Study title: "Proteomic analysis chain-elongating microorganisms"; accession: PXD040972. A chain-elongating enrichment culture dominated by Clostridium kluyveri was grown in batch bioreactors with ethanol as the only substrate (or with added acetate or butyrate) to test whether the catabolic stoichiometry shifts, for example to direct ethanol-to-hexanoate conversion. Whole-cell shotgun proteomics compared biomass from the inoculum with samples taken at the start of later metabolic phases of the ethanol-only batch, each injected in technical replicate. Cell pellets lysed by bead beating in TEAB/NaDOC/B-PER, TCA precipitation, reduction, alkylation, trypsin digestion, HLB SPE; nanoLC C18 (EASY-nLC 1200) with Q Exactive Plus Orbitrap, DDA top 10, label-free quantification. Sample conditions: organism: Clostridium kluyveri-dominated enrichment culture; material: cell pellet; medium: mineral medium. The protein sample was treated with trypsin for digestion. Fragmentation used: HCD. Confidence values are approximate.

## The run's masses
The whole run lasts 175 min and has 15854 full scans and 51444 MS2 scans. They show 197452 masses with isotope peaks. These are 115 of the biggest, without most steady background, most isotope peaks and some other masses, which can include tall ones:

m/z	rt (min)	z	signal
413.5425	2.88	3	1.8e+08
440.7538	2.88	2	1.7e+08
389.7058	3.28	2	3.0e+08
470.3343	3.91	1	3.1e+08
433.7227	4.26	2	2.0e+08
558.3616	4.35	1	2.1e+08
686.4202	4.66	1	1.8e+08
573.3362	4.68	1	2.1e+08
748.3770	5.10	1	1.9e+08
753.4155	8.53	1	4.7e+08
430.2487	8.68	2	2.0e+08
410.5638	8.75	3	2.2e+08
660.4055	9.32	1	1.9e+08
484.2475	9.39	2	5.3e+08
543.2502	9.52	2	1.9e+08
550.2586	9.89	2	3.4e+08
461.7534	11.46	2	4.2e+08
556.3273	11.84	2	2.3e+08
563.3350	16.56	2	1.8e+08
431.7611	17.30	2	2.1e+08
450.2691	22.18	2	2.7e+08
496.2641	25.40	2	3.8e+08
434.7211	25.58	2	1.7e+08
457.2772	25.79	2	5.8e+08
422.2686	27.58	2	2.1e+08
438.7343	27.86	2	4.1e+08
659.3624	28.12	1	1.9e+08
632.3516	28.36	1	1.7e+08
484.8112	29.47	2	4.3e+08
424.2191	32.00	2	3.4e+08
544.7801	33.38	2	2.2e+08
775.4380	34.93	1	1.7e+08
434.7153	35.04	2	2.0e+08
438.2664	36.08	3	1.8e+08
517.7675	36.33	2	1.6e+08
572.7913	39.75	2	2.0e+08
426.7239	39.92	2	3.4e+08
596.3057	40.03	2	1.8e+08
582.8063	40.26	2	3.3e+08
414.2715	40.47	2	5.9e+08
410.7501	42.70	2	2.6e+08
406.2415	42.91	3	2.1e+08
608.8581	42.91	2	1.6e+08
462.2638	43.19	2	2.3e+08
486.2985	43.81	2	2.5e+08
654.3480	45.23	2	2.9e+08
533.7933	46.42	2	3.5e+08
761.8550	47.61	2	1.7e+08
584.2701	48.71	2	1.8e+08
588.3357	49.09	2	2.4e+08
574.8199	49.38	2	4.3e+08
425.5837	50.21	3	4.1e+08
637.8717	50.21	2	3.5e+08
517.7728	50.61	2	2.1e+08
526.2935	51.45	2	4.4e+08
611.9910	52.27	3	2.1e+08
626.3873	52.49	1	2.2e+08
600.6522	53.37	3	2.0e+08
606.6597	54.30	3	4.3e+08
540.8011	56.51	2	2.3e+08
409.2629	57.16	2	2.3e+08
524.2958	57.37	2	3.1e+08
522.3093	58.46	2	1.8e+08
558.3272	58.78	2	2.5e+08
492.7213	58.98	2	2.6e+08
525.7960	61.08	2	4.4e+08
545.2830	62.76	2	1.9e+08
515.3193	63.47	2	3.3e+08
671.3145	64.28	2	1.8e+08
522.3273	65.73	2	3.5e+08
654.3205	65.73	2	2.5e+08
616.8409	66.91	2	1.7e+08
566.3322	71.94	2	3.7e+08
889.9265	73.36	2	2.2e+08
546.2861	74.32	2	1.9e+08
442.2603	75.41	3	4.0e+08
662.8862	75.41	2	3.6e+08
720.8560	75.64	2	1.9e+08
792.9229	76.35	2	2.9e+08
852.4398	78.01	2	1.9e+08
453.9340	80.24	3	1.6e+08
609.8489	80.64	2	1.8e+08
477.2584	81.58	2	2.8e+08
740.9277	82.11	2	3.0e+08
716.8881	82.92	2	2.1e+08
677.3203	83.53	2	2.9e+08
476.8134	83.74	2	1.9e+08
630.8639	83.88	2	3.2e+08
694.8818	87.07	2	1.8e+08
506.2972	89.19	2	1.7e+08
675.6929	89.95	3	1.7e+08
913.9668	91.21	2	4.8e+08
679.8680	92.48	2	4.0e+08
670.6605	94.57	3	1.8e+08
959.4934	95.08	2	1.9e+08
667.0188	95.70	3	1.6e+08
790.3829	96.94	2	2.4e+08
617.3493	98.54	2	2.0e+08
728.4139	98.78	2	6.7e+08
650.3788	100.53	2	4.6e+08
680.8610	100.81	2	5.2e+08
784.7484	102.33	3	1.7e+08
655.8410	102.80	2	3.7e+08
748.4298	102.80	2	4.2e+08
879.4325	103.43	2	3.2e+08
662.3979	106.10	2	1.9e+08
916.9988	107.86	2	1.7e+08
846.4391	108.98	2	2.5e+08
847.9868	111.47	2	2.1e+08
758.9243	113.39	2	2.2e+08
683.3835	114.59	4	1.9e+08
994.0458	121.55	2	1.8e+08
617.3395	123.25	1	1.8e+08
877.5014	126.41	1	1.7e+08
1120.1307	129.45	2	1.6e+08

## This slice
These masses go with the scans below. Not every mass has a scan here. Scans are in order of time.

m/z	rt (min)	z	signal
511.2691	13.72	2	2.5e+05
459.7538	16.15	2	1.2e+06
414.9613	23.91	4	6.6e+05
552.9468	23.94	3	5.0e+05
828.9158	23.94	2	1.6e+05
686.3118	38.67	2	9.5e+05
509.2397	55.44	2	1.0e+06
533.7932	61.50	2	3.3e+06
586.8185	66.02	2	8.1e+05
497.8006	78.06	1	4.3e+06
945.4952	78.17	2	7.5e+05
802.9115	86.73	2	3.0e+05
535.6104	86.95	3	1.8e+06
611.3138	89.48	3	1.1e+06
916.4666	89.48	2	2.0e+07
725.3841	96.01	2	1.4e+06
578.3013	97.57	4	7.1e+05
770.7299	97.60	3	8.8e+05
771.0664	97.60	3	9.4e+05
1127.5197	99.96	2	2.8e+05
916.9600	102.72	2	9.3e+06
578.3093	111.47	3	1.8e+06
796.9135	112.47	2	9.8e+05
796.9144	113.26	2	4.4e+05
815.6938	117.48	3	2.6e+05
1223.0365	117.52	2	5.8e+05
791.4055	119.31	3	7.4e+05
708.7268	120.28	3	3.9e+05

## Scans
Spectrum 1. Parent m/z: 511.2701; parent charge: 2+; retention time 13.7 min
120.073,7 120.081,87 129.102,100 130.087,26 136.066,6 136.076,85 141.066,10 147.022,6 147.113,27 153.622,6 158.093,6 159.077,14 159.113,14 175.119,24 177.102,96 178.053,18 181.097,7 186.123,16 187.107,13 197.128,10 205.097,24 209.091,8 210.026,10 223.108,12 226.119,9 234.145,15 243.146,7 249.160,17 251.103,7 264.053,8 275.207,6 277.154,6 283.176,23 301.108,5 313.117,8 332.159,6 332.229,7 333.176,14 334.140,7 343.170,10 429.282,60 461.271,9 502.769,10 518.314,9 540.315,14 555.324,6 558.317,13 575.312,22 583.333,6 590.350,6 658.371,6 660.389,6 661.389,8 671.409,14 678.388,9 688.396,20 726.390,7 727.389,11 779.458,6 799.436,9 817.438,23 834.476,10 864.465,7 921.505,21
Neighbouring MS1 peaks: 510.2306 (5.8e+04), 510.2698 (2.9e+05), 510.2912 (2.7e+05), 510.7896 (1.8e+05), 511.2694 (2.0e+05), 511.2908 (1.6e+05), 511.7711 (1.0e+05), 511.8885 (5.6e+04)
Marked peaks: 147.11: y1 +K | 333.18: y3 +GE | 461.27: y4 +K | 575.31: y5 +N | 688.40: y6 +I | 817.44: y7 +E | 205.10: b2 +GF | 334.14: b3 +E | 129.10: y1-H2O | 130.09: y1-NH3 | 799.44: y7-H2O | 177.10: a2 | 120.08: imm. F
Proposed peptides:
* GFEINKGEK, probability 99%

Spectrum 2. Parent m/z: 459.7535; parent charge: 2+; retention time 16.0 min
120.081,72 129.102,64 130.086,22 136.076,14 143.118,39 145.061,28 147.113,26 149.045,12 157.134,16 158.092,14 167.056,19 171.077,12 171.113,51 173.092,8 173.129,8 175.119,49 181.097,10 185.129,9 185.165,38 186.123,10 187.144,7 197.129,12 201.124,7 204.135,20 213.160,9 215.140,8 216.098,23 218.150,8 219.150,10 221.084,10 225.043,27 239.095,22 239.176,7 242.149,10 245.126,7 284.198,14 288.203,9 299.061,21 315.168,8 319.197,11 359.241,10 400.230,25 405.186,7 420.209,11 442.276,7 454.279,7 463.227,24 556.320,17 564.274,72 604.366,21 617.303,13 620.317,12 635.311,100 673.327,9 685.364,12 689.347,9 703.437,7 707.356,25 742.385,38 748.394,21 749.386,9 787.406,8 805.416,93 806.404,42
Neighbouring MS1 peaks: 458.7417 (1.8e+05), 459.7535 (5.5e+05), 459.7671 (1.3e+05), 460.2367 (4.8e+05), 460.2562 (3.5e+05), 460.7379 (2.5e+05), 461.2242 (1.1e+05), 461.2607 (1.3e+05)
Marked peaks: 175.12: y1 +R | 463.23: y4 +SNS | 564.27: y5 +T | 635.31: y6 +A | 748.39: y7 +L | 805.42: y8 +G | 171.11: b2 +IG | 284.20: b3 +L | 158.09: y1-NH3 | 245.13: y2-NH3 | 617.30: y6-H2O | 787.41: y8-H2O | 143.12: a2 | 242.15: int. GLA
Proposed peptides:
* IGLATSNSR, probability 99%

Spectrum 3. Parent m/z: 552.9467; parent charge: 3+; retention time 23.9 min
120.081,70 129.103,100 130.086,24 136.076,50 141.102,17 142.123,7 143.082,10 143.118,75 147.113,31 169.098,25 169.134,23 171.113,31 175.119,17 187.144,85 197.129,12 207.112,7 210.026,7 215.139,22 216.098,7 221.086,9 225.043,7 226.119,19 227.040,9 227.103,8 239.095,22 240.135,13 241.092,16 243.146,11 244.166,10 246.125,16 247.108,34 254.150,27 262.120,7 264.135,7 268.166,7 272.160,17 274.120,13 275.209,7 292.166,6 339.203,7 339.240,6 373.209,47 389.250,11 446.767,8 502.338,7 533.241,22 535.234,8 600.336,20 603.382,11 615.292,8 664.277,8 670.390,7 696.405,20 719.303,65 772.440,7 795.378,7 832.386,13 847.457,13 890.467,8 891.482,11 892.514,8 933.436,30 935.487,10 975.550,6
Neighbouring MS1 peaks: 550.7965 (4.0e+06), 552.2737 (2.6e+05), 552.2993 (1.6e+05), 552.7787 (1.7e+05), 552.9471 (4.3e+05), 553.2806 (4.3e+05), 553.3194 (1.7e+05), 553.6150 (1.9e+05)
Marked peaks: 147.11: y1 +K | 275.21: y2 +K | 389.25: y3 +N | 502.34: y4 +I | 603.38: y5 +T | 847.46: y7 +DE | 975.55: y8 +K | 129.10: y1-H2O | 130.09: y1-NH3 | 274.12: b2-H2O | 535.23: b4-H2O | 664.28: b5-H2O | 264.14: a2 | 120.08: imm. F | 136.08: imm. Y
Proposed peptides:
* QYFNEKDETINKK, probability 99%

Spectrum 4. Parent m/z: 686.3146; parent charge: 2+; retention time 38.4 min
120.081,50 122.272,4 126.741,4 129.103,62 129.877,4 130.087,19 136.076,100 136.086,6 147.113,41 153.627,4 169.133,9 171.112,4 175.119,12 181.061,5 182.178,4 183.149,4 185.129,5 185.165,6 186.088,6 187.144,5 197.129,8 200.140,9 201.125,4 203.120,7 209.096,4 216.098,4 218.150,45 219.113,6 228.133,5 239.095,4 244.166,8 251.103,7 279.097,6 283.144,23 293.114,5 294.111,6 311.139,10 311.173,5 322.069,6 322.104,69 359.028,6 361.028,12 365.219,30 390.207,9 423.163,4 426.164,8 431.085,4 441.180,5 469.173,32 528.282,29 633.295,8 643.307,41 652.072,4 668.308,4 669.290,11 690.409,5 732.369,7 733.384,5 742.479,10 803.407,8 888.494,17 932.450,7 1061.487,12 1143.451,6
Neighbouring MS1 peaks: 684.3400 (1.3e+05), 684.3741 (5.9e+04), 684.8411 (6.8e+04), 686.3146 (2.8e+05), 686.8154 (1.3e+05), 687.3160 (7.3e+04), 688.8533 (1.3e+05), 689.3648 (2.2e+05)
Marked peaks: 175.12: y1 +R | 390.21: y3 +SQ | 633.30: y5 +QD | 732.37: y6 +V | 803.41: y7 +A | 932.45: y8 +E | 1061.49: y9 +E | 311.14: b2 +FY | 283.14: a2 | 120.08: imm. F | 136.08: imm. Y
Proposed peptides:
* FYEEAVQDSQR, probability 99%

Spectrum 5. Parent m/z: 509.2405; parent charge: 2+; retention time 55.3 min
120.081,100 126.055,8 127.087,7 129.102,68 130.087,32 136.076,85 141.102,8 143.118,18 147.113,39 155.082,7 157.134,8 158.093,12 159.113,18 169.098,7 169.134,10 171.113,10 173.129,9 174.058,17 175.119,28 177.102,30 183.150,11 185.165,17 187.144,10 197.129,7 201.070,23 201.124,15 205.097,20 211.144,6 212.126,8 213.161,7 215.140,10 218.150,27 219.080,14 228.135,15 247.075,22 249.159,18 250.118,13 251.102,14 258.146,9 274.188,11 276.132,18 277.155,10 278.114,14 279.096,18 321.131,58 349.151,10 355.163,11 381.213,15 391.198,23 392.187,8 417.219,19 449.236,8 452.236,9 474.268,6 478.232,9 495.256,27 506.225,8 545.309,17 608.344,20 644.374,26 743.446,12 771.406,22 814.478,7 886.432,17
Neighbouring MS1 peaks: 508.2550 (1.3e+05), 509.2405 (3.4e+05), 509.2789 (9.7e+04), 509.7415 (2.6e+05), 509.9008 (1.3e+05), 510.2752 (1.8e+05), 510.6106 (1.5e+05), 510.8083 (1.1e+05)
Marked peaks: 147.11: y1 +K | 218.15: y2 +A | 381.21: y3 +Y | 495.26: y4 +N | 608.34: y5 +L | 771.41: y6 +Y | 886.43: y7 +D | 247.08: b2 +MD | 129.10: y1-H2O | 130.09: y1-NH3 | 201.12: y2-NH3 | 478.23: y4-NH3 | 219.08: a2 | 349.15: int. NYA | 391.20: int. YLN | 506.23: int. DYLN | 136.08: imm. Y
Proposed peptides:
* MDYLNYAK, probability 99%

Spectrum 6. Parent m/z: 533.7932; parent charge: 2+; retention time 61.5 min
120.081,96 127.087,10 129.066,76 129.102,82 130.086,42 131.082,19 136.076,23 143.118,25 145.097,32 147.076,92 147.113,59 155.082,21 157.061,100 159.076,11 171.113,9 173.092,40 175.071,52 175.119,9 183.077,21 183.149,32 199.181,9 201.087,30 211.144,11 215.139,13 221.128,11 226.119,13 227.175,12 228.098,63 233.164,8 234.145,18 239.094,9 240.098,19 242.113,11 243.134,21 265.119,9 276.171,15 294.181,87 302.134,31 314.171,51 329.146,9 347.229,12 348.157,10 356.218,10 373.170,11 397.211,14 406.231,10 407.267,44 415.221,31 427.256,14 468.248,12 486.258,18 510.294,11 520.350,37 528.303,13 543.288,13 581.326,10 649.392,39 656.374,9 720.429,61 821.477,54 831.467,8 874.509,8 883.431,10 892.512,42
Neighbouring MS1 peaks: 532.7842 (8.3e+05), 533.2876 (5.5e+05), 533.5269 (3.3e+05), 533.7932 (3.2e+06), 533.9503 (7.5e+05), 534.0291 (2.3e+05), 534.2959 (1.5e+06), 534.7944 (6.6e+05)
Marked peaks: 147.11: y1 +K | 294.18: y2 +F | 407.27: y3 +L | 520.35: y4 +L | 649.39: y5 +E | 720.43: y6 +A | 821.48: y7 +T | 892.51: y8 +A | 175.07: b2 +SS | 129.10: y1-H2O | 130.09: y1-NH3 | 276.17: y2-H2O | 874.51: y8-H2O | 157.06: b2-H2O | 228.10: b3-H2O | 329.15: b4-H2O | 147.08: a2 | 131.08: int. SA-CO | 145.10: int. AT-CO | 155.08: int. AT-H2O | 159.08: int. SA | 173.09: int. AT | 183.08: int. AE-H2O | 199.18: int. LL-CO | 201.09: int. AE | 215.14: int. EL-CO | 227.18: int. LL | 243.13: int. EL | 302.13: int. TAE | 314.17: int. AEL | 356.22: int. ELL | 373.17: int. ATAE | 415.22: int. TAEL | 427.26: int. AELL | 120.08: imm. F
Proposed peptides:
* SSATAELLFK, probability 99%

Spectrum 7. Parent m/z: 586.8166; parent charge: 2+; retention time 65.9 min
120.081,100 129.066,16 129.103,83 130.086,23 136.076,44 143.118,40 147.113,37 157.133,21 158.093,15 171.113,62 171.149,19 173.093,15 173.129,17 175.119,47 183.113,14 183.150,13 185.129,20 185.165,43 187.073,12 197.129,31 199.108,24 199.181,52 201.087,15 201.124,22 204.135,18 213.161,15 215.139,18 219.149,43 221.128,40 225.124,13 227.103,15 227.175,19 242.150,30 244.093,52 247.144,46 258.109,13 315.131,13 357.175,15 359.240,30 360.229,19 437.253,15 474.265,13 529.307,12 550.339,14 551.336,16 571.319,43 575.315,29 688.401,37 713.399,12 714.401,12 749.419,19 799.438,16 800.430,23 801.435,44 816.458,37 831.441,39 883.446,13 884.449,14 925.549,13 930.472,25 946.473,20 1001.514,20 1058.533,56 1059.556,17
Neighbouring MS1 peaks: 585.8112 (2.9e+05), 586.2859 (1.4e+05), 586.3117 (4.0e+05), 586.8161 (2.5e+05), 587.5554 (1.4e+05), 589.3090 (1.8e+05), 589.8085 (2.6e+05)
Marked peaks: 175.12: y1 +R | 359.24: y3 +AL | 474.27: y4 +D | 575.32: y5 +T | 688.40: y6 +L | 816.46: y7 +Q | 244.09: b3 +GGE | 357.18: b4 +I | 158.09: y1-NH3 | 799.44: y7-NH3
Proposed peptides:
* GGEIQLTDALR, probability 98%

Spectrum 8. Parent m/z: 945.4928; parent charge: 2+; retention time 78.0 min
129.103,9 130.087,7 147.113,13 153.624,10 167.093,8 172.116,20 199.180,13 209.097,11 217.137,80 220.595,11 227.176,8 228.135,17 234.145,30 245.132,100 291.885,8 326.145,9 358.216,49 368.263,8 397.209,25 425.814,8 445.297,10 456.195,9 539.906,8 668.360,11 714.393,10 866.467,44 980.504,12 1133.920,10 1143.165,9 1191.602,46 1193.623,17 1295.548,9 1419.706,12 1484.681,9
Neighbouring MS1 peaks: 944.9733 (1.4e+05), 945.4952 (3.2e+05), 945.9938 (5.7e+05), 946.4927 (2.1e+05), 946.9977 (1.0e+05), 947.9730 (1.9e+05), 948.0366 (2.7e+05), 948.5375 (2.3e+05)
Marked peaks: 147.11: y1 +K | 234.15: y2 +S | 397.21: y3 +Y | 668.36: y6 +GTI | 866.47: y8 +PT | 980.50: y9 +N | 1191.60: y11 +PN | 245.13: b2 +MI | 358.22: b3 +I | 129.10: y1-H2O | 130.09: y1-NH3 | 217.14: a2 | 199.18: int. II-CO | 227.18: int. II | 228.14: int. IN | 326.15: int. NNP
Proposed peptides:
* MIIINNPNNPTGTIYSK, probability 99%

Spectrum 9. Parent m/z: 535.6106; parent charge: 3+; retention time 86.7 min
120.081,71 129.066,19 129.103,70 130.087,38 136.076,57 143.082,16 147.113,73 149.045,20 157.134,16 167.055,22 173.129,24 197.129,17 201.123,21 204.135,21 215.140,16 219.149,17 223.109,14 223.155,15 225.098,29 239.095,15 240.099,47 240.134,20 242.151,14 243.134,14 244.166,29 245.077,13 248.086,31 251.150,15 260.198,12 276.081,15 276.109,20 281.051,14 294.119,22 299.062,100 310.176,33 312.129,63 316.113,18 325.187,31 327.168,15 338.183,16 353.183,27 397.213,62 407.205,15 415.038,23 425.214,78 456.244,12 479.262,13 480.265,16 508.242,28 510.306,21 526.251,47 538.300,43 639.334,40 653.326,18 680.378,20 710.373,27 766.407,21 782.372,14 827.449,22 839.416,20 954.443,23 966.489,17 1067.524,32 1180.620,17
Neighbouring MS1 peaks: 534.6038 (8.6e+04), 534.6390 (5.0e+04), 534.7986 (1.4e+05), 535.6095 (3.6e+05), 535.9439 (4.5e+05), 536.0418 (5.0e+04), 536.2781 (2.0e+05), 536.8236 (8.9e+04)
Marked peaks: 147.11: y1 +K | 310.18: y2 +Y | 397.21: y3 +S | 526.25: y4 +E | 639.33: y5 +L | 710.37: y6 +A | 839.42: y7 +E | 954.44: y8 +D | 1067.52: y9 +I | 1180.62: y10 +I | 201.12: b2 +IS | 425.21: b4 +SH | 538.30: b5 +I | 766.41: b7 +ID | 966.49: b9 +EA | 129.10: y1-H2O | 130.09: y1-NH3 | 508.24: y4-H2O | 407.21: b4-H2O | 173.13: a2 | 510.31: a5 | 294.12: int. SSH-H2O | 312.13: int. SSH | 316.11: int. DEA | 338.18: int. SHI | 479.26: int. HIID | 136.08: imm. Y
Proposed peptides:
* ISSHIIDEALESYK, probability 99%

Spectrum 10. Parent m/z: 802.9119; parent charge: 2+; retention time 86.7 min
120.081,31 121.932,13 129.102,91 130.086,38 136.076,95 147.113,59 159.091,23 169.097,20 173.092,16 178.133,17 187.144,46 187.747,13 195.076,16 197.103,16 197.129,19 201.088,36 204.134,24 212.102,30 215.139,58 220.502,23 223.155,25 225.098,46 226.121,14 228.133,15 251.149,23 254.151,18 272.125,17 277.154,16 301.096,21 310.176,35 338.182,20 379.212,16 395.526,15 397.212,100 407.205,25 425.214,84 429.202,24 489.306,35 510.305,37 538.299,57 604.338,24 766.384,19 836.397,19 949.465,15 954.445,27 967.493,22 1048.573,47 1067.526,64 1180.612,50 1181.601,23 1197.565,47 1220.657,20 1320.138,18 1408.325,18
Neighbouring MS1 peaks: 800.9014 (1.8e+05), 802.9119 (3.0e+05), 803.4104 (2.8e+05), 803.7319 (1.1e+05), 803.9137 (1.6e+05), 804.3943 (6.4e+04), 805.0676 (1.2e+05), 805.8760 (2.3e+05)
The same neutral mass as scan 9, at another charge and at about the same time. Shared peaks include that scan's b4, b5, y1, y2, y3, y8, y9 and y10.
Marked peaks: 147.11: y1 +K | 310.18: y2 +Y | 397.21: y3 +S | 954.45: y8 | 1067.53: y9 +I | 1180.61: y10 +I | 425.21: b4 | 538.30: b5 +I | 129.10: y1-H2O | 130.09: y1-NH3 | 407.21: b4-H2O | 510.31: a5 | 338.18: int. SHI | 136.08: imm. Y
Proposed peptides:
* ISSHIIDEALESYK, probability 90%

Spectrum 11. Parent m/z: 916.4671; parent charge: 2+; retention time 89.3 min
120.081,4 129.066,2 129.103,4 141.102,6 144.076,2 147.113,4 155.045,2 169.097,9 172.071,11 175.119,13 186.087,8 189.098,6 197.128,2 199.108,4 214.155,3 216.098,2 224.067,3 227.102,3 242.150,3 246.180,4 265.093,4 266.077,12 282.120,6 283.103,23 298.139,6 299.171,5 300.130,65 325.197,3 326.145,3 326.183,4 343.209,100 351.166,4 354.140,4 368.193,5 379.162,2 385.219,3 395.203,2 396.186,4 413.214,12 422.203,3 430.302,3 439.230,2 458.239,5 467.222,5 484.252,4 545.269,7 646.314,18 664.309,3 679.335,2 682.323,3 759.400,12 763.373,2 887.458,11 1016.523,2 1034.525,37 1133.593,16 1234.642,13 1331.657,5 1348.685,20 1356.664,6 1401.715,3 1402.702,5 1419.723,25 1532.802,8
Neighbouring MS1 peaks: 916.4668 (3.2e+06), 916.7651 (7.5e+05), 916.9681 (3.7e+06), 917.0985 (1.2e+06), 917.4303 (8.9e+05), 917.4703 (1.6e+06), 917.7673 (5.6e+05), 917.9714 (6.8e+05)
Marked peaks: 175.12: y1 +R | 343.21: y3 +PA | 458.24: y4 +D | 545.27: y5 +S | 646.31: y6 +T | 759.40: y7 +I | 887.46: y8 +Q | 1034.53: y9 +F | 1133.59: y10 +V | 1234.64: y11 +T | 1348.69: y12 +N | 1419.72: y13 +A | 1532.80: y14 +I | 172.07: b2 +NG | 300.13: b3 +Q | 413.21: b4 +I | 484.25: b5 +A | 325.20: y3-H2O | 326.18: y3-NH3 | 1016.52: y9-H2O | 1331.66: y12-NH3 | 1401.72: y13-H2O | 1402.70: y13-NH3 | 155.05: b2-NH3 | 282.12: b3-H2O | 283.10: b3-NH3 | 395.20: b4-H2O | 396.19: b4-NH3 | 467.22: b5-NH3 | 144.08: a2 | 385.22: a4 | 141.10: int. PA-CO | 169.10: int. PA | 186.09: int. GQ | 214.16: int. QI-CO | 216.10: int. NT | 242.15: int. QI | 299.17: int. GQI | 120.08: imm. F
Proposed peptides:
* NGQIANTVFQITSDPAR, probability 99%

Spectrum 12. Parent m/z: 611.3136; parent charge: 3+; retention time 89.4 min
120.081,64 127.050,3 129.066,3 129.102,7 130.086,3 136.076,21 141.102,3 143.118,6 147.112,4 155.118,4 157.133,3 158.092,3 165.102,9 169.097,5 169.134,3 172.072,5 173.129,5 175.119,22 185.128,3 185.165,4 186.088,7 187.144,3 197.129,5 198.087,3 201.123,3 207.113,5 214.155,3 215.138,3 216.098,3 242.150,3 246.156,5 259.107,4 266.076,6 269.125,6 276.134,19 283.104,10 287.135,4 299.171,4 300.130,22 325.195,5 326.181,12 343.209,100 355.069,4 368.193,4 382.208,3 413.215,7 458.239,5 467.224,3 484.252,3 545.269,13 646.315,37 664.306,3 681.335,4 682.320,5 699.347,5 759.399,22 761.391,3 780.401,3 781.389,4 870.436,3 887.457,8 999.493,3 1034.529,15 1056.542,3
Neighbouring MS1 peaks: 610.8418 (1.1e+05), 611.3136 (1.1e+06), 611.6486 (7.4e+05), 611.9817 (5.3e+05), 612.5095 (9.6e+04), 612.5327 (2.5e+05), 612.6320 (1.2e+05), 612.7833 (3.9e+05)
The same neutral mass as scan 11, at another charge and at about the same time. Shared peaks include scan 11's y1, y3, y4, y5, y6, y7, y8 and y9.
Marked peaks: 175.12: y1 +R | 246.16: y2 +A | 343.21: y3 +P | 458.24: y4 +D | 545.27: y5 +S | 646.32: y6 +T | 759.40: y7 +I | 887.46: y8 +Q | 1034.53: y9 +F | 172.07: b2 +NG | 300.13: b3 +Q | 413.22: b4 +I | 484.25: b5 +A | 699.35: b7 +NT | 158.09: y1-NH3 | 326.18: y3-NH3 | 870.44: y8-NH3 | 283.10: b3-NH3 | 467.22: b5-NH3 | 681.34: b7-H2O | 682.32: b7-NH3 | 780.40: b8-H2O | 781.39: b8-NH3 | 141.10: int. PA-CO | 157.13: int. IA-CO | 169.10: int. PA | 173.13: int. TV-CO | 185.13: int. IA | 186.09: int. GQ | 187.14: int. IT-CO | 197.13: int. IT-H2O | 198.09: int. NT-H2O | 201.12: int. TV | 214.16: int. QI-CO | 215.14: int. IT | 216.10: int. NT | 242.15: int. QI | 269.13: int. ANT-H2O | 276.13: int. FQ | 287.14: int. ANT | 299.17: int. GQI | 120.08: imm. F
Proposed peptides:
* NGQIANTVFQITSDPAR, probability 99%

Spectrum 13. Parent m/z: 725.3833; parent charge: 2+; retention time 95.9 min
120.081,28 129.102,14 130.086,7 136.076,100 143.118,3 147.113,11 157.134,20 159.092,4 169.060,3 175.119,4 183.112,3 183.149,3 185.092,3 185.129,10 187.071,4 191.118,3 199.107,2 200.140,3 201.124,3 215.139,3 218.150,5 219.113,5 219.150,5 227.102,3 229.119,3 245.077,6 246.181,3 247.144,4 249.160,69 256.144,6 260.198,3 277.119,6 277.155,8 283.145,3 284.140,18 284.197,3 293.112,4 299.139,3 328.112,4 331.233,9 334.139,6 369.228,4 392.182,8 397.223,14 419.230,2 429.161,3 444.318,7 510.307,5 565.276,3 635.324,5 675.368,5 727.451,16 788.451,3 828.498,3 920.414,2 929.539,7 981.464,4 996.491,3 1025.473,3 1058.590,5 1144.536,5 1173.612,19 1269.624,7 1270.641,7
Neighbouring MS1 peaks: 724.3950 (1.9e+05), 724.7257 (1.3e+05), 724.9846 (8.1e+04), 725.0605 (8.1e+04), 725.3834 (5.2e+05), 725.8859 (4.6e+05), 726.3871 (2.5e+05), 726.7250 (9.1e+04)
Marked peaks: 147.11: y1 +K | 218.15: y2 +A | 331.23: y3 +L | 444.32: y4 +I | 727.45: y6 +PW | 828.50: y7 +T | 929.54: y8 +T | 1058.59: y9 +E | 1173.61: y10 +D | 277.16: b2 +YI | 392.18: b3 +D | 129.10: y1-H2O | 130.09: y1-NH3 | 200.14: y2-H2O | 201.12: y2-NH3 | 249.16: a2 | 157.13: int. LA-CO | 185.13: int. LA | 199.11: int. TP | 229.12: int. ID | 245.08: int. DE | 256.14: int. PW-CO | 284.14: int. PW | 397.22: int. PWI | 510.31: int. PWIL | 136.08: imm. Y | 159.09: imm. W
Proposed peptides:
* YIDETTPWILAK, probability 99%

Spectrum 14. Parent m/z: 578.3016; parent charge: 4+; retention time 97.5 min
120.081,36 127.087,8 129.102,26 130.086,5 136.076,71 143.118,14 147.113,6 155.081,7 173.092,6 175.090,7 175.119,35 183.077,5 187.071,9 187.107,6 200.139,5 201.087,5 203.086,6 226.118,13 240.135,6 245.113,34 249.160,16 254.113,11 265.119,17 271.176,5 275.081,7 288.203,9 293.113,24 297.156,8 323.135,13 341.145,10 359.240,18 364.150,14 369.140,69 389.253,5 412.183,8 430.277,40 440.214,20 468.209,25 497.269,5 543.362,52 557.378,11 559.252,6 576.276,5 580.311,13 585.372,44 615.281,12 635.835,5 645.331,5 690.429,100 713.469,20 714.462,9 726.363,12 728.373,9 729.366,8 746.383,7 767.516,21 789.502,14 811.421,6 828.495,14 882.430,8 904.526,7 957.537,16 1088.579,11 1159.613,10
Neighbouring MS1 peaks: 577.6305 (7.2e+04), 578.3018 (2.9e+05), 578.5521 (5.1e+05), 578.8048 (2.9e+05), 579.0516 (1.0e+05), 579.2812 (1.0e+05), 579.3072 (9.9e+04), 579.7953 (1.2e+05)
Marked peaks: 175.12: y1 +R | 288.20: y2 +I | 389.25: y3 +T | 585.37: y5 +PV | 713.47: y6 +K | 828.50: y7 +D | 957.54: y8 +E | 1088.58: y9 +M | 1159.61: y10 +A | 580.31: y10^2 | 726.36: y12^2 +YE | 811.42: y14^2 +GI | 576.28: b5 | 746.38: b7 +IG | 271.18: y2-NH3 | 240.14: b2-NH3 | 120.08: b2-H2O^2 | 297.16: b3-NH3 | 412.18: b4-NH3 | 559.25: b5-NH3 | 728.37: b7-H2O | 364.15: int. YEA | 136.08: imm. Y
Proposed peptides:
* QKGDFIGIYEAMEDKPVTIR, probability 99%

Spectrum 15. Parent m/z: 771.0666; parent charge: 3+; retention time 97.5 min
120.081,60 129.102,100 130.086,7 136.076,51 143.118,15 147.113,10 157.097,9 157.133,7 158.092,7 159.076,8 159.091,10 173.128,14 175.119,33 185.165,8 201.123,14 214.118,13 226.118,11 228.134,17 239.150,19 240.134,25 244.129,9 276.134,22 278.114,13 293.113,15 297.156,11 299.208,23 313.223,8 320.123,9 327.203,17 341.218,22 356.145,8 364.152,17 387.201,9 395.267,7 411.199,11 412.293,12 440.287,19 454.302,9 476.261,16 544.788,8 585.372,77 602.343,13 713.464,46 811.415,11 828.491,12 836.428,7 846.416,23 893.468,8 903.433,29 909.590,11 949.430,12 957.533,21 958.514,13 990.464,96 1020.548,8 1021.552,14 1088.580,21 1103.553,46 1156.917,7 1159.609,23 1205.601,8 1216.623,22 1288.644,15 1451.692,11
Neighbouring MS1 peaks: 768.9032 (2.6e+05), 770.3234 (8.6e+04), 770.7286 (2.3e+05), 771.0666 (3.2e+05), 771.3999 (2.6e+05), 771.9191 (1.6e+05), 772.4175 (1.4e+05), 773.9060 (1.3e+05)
Marked peaks: 175.12: y1 +R | 585.37: y5 | 713.46: y6 +K | 828.49: y7 +D | 957.53: y8 +E | 1088.58: y9 +M | 544.79: y9^2 | 1159.61: y10 +A | 1288.64: y11 +E | 1451.69: y12 +Y | 811.42: y14^2 +GI | 158.09: y1-NH3 | 239.15: b2-H2O | 240.13: b2-NH3 | 120.08: b2-H2O^2 | 297.16: b3-NH3 | 411.20: b4-H2O | 1205.60: b11-NH3 | 903.43: b16-NH3^2 | 320.12: int. GDF | 364.15: int. YEA | 136.08: imm. Y
Proposed peptides:
* QKGDFIGIYEAMEDKPVTIR picked at isotope +1, probability 99%

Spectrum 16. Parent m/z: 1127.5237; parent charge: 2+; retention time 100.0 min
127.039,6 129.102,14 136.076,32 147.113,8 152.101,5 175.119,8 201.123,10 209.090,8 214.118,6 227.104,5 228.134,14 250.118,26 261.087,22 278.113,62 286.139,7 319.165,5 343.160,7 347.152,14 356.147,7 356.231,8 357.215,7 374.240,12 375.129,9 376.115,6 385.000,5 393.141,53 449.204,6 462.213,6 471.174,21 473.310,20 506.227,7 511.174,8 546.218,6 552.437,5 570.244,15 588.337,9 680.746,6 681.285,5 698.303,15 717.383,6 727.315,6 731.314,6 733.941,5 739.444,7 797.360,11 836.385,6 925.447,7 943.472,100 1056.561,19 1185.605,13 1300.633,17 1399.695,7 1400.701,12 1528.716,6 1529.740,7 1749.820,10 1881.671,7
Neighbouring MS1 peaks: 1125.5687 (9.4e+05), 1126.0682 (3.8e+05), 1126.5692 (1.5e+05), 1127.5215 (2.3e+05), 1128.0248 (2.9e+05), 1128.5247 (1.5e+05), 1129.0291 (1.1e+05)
Marked peaks: 147.11: y1 +K | 374.24: y3 +QV | 473.31: y4 +V | 588.34: y5 +D | 717.38: y6 +E | 943.47: y8 +PE | 1056.56: y9 +I | 1185.61: y10 +E | 1300.63: y11 +D | 1399.70: y12 +V | 278.11: b2 +NY | 393.14: b3 +D | 506.23: b4 +I | 129.10: y1-H2O | 356.23: y3-H2O | 357.22: y3-NH3 | 261.09: b2-NH3 | 375.13: b3-H2O | 376.12: b3-NH3 | 546.22: b5-NH3 | 250.12: a2 | 227.10: int. PE | 228.13: int. VQ | 286.14: int. DIG | 343.16: int. DVQ | 356.15: int. PEE | 449.20: int. YDIG | 471.17: int. PEED | 570.24: int. PEEDV | 698.30: int. PEEDVQ | 136.08: imm. Y
Proposed peptides:
* NYDIGYEVDEIPEEDVQVK, probability 99%

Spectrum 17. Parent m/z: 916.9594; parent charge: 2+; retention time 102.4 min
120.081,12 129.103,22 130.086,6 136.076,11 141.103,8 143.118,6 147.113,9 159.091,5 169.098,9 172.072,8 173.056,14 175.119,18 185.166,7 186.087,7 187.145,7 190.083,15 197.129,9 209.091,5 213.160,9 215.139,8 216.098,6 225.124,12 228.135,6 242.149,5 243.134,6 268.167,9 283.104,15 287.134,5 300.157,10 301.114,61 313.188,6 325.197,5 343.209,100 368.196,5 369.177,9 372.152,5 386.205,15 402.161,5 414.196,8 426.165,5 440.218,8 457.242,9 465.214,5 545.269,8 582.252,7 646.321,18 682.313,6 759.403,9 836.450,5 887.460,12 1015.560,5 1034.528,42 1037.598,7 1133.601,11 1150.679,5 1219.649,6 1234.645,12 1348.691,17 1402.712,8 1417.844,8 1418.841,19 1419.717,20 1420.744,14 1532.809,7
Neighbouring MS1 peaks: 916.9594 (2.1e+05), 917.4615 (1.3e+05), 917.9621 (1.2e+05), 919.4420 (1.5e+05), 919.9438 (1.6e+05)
Relative to scan 11, the neutral mass is about 0.98 Da heavier. Shared peaks include that scan's y7, y8, y9, y10, y11, y12, y13 and y14. Moved by the same mass: that scan's b2 to 173.06, b3 to 301.11, b4 to 414.20.
Marked peaks: 175.12: y1 +R | 343.21: y3 +PA | 545.27: y5 +SD | 646.32: y6 +T | 759.40: y7 +I | 887.46: y8 +Q | 1034.53: y9 +F | 1133.60: y10 +V | 1234.65: y11 +T | 1348.69: y12 +N | 1419.72: y13 +A | 1532.81: y14 +I | 173.06: b2 +N[Deamidated]G | 301.11: b3 +Q | 414.20: b4 +I | 325.20: y3-H2O | 283.10: b3-H2O | 582.25: b6-NH3 | 682.31: b7-H2O | 386.21: a4 | 141.10: int. PA-CO | 169.10: int. PA | 186.09: int. GQ | 187.15: int. IT-CO | 197.13: int. IT-H2O | 215.14: int. IT | 216.10: int. NT | 242.15: int. QI | 287.13: int. ANT | 313.19: int. QIA | 120.08: imm. F
Proposed peptides:
* N[Deamidated]GQIANTVFQITSDPAR, probability 95%

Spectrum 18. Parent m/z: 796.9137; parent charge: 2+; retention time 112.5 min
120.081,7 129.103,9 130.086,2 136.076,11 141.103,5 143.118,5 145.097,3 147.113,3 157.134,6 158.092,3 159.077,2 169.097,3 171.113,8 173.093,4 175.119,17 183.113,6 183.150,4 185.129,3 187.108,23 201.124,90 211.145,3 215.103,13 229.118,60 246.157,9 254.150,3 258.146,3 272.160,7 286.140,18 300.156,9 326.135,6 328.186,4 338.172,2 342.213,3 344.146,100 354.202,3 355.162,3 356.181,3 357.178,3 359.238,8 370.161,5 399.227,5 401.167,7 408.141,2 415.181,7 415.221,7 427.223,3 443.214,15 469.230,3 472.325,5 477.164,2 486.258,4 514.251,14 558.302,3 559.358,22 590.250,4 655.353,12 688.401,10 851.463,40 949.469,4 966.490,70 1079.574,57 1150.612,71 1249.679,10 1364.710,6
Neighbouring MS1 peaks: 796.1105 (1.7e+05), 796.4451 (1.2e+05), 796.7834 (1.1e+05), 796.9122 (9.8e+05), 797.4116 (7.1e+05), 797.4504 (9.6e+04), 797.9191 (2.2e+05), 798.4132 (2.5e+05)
Marked peaks: 175.12: y1 +R | 246.16: y2 +A | 359.24: y3 +I | 472.33: y4 +L | 559.36: y5 +S | 688.40: y6 +E | 851.46: y7 +Y | 966.49: y8 +D | 1079.57: y9 +I | 1150.61: y10 +A | 1249.68: y11 +V | 1364.71: y12 +D | 229.12: b2 +DL | 344.15: b3 +D | 443.21: b4 +V | 514.25: b5 +A | 158.09: y1-NH3 | 342.21: y3-NH3 | 949.47: y8-NH3 | 326.14: b3-H2O | 201.12: a2 | 415.22: a4 | 486.26: a5 | 143.12: int. VA-CO | 157.13: int. AI-CO | 171.11: int. VA | 185.13: int. AI | 187.11: int. DV-CO | 215.10: int. DV | 286.14: int. DVA | 300.16: int. AID | 328.19: int. LDV | 399.23: int. LDVA | 408.14: int. DYE | 136.08: imm. Y
Proposed peptides:
* DLDVAIDYESLIAR, probability 99%

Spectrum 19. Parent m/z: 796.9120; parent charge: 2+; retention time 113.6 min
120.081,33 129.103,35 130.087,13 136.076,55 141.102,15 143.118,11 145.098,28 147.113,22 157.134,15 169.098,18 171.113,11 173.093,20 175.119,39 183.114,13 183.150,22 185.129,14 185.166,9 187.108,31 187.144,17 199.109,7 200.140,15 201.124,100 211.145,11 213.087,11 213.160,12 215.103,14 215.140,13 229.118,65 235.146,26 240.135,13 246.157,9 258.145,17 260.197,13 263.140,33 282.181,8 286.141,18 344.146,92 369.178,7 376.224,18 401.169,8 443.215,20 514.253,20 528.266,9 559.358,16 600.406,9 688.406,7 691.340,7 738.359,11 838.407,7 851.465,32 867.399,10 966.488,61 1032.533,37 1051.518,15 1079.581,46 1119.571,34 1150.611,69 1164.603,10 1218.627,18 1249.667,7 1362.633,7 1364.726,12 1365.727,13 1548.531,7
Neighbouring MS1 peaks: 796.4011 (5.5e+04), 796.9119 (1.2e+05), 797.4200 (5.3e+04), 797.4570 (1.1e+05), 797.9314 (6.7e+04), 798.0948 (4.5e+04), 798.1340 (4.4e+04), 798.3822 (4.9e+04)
Same precursor as scan 18. The peaks in common include scan 18's y5, y6, y7, y8, y9, y10, y11 and y12.
Marked peaks: 175.12: y1 +R | 246.16: y2 +A | 559.36: y5 +SLI | 688.41: y6 +E | 851.47: y7 +Y | 966.49: y8 +D | 1079.58: y9 +I | 1150.61: y10 +A | 1249.67: y11 +V | 1364.73: y12 +D | 229.12: b2 +DL | 344.15: b3 +D | 443.22: b4 +V | 514.25: b5 +A | 201.12: a2 | 143.12: int. VA-CO | 157.13: int. AI-CO | 171.11: int. VA | 185.13: int. AI | 187.11: int. DV-CO | 215.10: int. DV | 286.14: int. DVA | 136.08: imm. Y | 1365.73: y12 M+1
Proposed peptides:
* DLDVAIDYESLIAR, probability 99%

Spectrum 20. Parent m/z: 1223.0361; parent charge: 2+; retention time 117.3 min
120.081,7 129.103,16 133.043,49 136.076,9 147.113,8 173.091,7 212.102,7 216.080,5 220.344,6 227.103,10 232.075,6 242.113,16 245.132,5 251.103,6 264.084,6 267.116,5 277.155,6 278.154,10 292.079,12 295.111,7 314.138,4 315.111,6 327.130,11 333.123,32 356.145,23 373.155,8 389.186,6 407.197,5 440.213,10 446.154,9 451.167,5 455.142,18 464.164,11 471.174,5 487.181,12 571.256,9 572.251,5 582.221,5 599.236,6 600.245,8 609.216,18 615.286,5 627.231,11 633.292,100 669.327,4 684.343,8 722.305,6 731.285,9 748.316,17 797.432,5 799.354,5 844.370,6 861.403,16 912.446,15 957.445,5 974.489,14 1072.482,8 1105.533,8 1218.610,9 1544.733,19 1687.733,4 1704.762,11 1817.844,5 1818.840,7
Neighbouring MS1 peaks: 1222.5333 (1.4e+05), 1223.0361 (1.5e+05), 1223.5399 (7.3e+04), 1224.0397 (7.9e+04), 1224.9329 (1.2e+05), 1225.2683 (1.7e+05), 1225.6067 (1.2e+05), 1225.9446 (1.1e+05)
Marked peaks: 147.11: y1 +K | 278.15: y2 +M | 407.20: y3 +E | 633.29: y5 +PQ[Deamidated] | 748.32: y6 +D | 861.40: y7 +L | 974.49: y8 +I | 1105.53: y9 +M | 1218.61: y10 +L | 1544.73: y13 +PND | 1704.76: y14 +C[Carbamidomethyl] | 1817.84: y15 +I | 173.09: b2 +TA | 333.12: b3 +C[Carbamidomethyl] | 464.16: b4 +M | 627.23: b5 +Y | 129.10: y1-H2O | 389.19: y3-H2O | 615.29: y5-H2O | 731.29: y6-NH3 | 844.37: y7-NH3 | 1687.73: y14-NH3 | 315.11: b3-H2O | 446.15: b4-H2O | 609.22: b5-H2O | 722.31: b6-H2O | 599.24: a5 | 212.10: int. PN | 227.10: int. PQ[Deamidated] | 232.08: int. AC[Carbamidomethyl] | 245.13: int. LM | 264.08: int. C[Carbamidomethyl]M-CO | 267.12: int. MY-CO | 277.16: int. YI | 292.08: int. C[Carbamidomethyl]M | 295.11: int. MY | 327.13: int. PND | 356.15: int. PQ[Deamidated]E | 440.21: int. PNDL | 455.14: int. C[Carbamidomethyl]MY | 471.17: int. DPQ[Deamidated]E | 571.26: int. PNDLM | 684.34: int. PNDLMI | 133.04: imm. C(cam) | 136.08: imm. Y | 1818.84: y15 M+1
Proposed peptides:
* TAC[Carbamidomethyl]MYIC[Carbamidomethyl]PNDLMILDPQ[Deamidated]EMK picked at isotope +1, probability 90%

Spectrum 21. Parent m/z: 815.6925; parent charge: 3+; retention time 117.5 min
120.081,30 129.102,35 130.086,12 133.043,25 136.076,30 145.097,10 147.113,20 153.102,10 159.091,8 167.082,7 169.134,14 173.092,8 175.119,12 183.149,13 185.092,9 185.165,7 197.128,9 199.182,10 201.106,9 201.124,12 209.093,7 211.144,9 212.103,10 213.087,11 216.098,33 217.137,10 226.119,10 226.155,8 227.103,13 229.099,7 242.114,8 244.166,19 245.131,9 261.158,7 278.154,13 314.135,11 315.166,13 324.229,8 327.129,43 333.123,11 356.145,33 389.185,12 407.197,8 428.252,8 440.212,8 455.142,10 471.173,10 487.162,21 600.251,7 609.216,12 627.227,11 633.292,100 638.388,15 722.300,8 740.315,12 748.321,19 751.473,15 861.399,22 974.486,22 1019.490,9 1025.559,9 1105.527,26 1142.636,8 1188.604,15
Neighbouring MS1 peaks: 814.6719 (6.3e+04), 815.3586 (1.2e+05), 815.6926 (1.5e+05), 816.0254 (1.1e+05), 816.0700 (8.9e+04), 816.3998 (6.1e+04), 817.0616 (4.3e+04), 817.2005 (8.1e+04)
Marked peaks: 147.11: y1 +K | 278.15: y2 +M | 407.20: y3 +E | 633.29: y5 +PQ[Deamidated] | 748.32: y6 +D | 861.40: y7 +L | 974.49: y8 +I | 1105.53: y9 +M | 173.09: b2 +TA | 333.12: b3 +C[Carbamidomethyl] | 627.23: b5 +MY | 740.32: b6 +I | 129.10: y1-H2O | 130.09: y1-NH3 | 389.19: y3-H2O | 609.22: b5-H2O | 722.30: b6-H2O | 145.10: a2 | 327.13: int. PND | 356.15: int. PQ[Deamidated]E | 440.21: int. PNDL | 455.14: int. C[Carbamidomethyl]MY | 471.17: int. DPQ[Deamidated]E | 487.16: int. C[Carbamidomethyl]PND | 133.04: imm. C(cam) | 136.08: imm. Y
Proposed peptides:
* TAC[Carbamidomethyl]MYIC[Carbamidomethyl]PNDLMILDPQ[Deamidated]EMK picked at isotope +1, probability 90%

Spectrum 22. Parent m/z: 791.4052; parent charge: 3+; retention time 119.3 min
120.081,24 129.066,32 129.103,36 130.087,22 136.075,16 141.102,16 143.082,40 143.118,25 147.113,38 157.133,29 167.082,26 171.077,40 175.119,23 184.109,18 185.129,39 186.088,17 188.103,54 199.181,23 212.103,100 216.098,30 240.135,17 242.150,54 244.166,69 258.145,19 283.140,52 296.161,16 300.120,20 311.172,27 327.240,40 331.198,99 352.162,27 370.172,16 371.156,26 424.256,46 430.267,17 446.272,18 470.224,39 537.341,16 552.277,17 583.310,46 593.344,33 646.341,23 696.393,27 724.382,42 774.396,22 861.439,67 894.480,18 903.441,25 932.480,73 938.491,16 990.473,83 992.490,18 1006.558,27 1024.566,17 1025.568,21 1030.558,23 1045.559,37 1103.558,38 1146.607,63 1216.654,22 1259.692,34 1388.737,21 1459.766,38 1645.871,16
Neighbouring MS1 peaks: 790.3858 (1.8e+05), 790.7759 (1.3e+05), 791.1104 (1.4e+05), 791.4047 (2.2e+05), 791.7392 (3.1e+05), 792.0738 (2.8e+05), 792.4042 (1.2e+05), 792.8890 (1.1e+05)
Marked peaks: 175.12: y1 +R | 446.27: y4 +AIS | 593.34: y5 +F | 724.38: y6 +M | 861.44: y7 +H | 932.48: y8 +A | 1045.56: y9 +L | 1146.61: y10 +T | 1259.69: y11 +L | 1388.74: y12 +E | 1459.77: y13 +A | 1645.87: y15 +SV | 894.48: y17^2 +AA | 216.10: b2 +NT | 188.10: a2 | 240.14: int. ASV-H2O | 258.15: int. ASV | 283.14: int. PNA | 370.17: int. PNAS | 120.08: imm. F
Proposed peptides:
* NTPNASAASVAELTLAHMFAISR, probability 99%

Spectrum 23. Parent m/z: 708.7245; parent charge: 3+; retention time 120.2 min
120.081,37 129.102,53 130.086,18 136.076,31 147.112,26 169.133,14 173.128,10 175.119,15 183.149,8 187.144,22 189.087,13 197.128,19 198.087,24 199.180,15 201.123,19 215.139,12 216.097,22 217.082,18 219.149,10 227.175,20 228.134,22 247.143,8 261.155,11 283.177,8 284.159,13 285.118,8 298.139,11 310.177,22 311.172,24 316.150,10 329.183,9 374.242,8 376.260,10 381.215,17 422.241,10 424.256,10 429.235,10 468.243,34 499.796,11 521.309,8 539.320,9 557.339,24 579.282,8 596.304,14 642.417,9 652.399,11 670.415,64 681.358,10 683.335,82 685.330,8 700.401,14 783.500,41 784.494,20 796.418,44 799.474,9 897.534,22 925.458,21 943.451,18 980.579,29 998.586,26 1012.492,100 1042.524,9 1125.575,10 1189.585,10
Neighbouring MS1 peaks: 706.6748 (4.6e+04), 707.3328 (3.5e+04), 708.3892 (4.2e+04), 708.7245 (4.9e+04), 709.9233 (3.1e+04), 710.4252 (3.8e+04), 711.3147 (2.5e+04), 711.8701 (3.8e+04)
Marked peaks: 147.11: y1 +K | 310.18: y2 +Y | 381.22: y3 +A | 468.24: y4 +S | 596.30: y5 +Q | 683.34: y6 +S | 796.42: y7 +I | 925.46: y8 +E | 1012.49: y9 +S | 1125.58: y10 +L | 670.42: b6 | 783.50: b7 +L | 897.53: b8 +N | 998.59: b9 +T | 499.80: b9^2 | 129.10: y1-H2O | 130.09: y1-NH3 | 579.28: y5-NH3 | 539.32: b5-H2O | 652.40: b6-H2O | 980.58: b9-H2O | 642.42: a6 | 173.13: int. SI-CO | 187.14: int. TL-CO | 189.09: int. SE-CO | 197.13: int. TL-H2O | 198.09: int. NT-H2O | 199.18: int. II-CO | 201.12: int. SI | 215.14: int. TL | 216.10: int. NT | 217.08: int. SE | 227.18: int. II | 228.13: int. LN | 298.14: int. LDS-H2O | 311.17: int. LNT-H2O | 316.15: int. LDS | 329.18: int. LNT | 429.24: int. LDSI | 136.08: imm. Y
Proposed peptides:
* KLDSIILNTLSEISQSAYK picked at isotope +1, probability 99%

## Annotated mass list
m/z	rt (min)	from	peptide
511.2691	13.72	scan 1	GFEINKGEK
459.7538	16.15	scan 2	IGLATSNSR
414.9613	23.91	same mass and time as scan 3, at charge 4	QYFNEKDETINKK
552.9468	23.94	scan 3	QYFNEKDETINKK
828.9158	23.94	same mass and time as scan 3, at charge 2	QYFNEKDETINKK
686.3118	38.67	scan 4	FYEEAVQDSQR
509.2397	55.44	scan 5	MDYLNYAK
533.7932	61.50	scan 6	SSATAELLFK
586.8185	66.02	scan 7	GGEIQLTDALR
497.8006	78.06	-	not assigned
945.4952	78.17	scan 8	MIIINNPNNPTGTIYSK
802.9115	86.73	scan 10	ISSHIIDEALESYK
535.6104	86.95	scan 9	ISSHIIDEALESYK
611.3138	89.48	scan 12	NGQIANTVFQITSDPAR
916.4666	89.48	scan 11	NGQIANTVFQITSDPAR
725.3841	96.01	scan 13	YIDETTPWILAK
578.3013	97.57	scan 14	QKGDFIGIYEAMEDKPVTIR
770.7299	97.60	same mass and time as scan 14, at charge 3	QKGDFIGIYEAMEDKPVTIR
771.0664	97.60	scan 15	QKGDFIGIYEAMEDKPVTIR picked at isotope +1
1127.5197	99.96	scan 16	NYDIGYEVDEIPEEDVQVK
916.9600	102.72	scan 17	N[Deamidated]GQIANTVFQITSDPAR
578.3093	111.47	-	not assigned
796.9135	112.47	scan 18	DLDVAIDYESLIAR
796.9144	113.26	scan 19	DLDVAIDYESLIAR
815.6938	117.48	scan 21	TAC[Carbamidomethyl]MYIC[Carbamidomethyl]PNDLMILDPQ[Deamidated]EMK picked at isotope +1
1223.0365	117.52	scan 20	TAC[Carbamidomethyl]MYIC[Carbamidomethyl]PNDLMILDPQ[Deamidated]EMK picked at isotope +1
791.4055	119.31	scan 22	NTPNASAASVAELTLAHMFAISR
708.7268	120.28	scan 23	KLDSIILNTLSEISQSAYK picked at isotope +1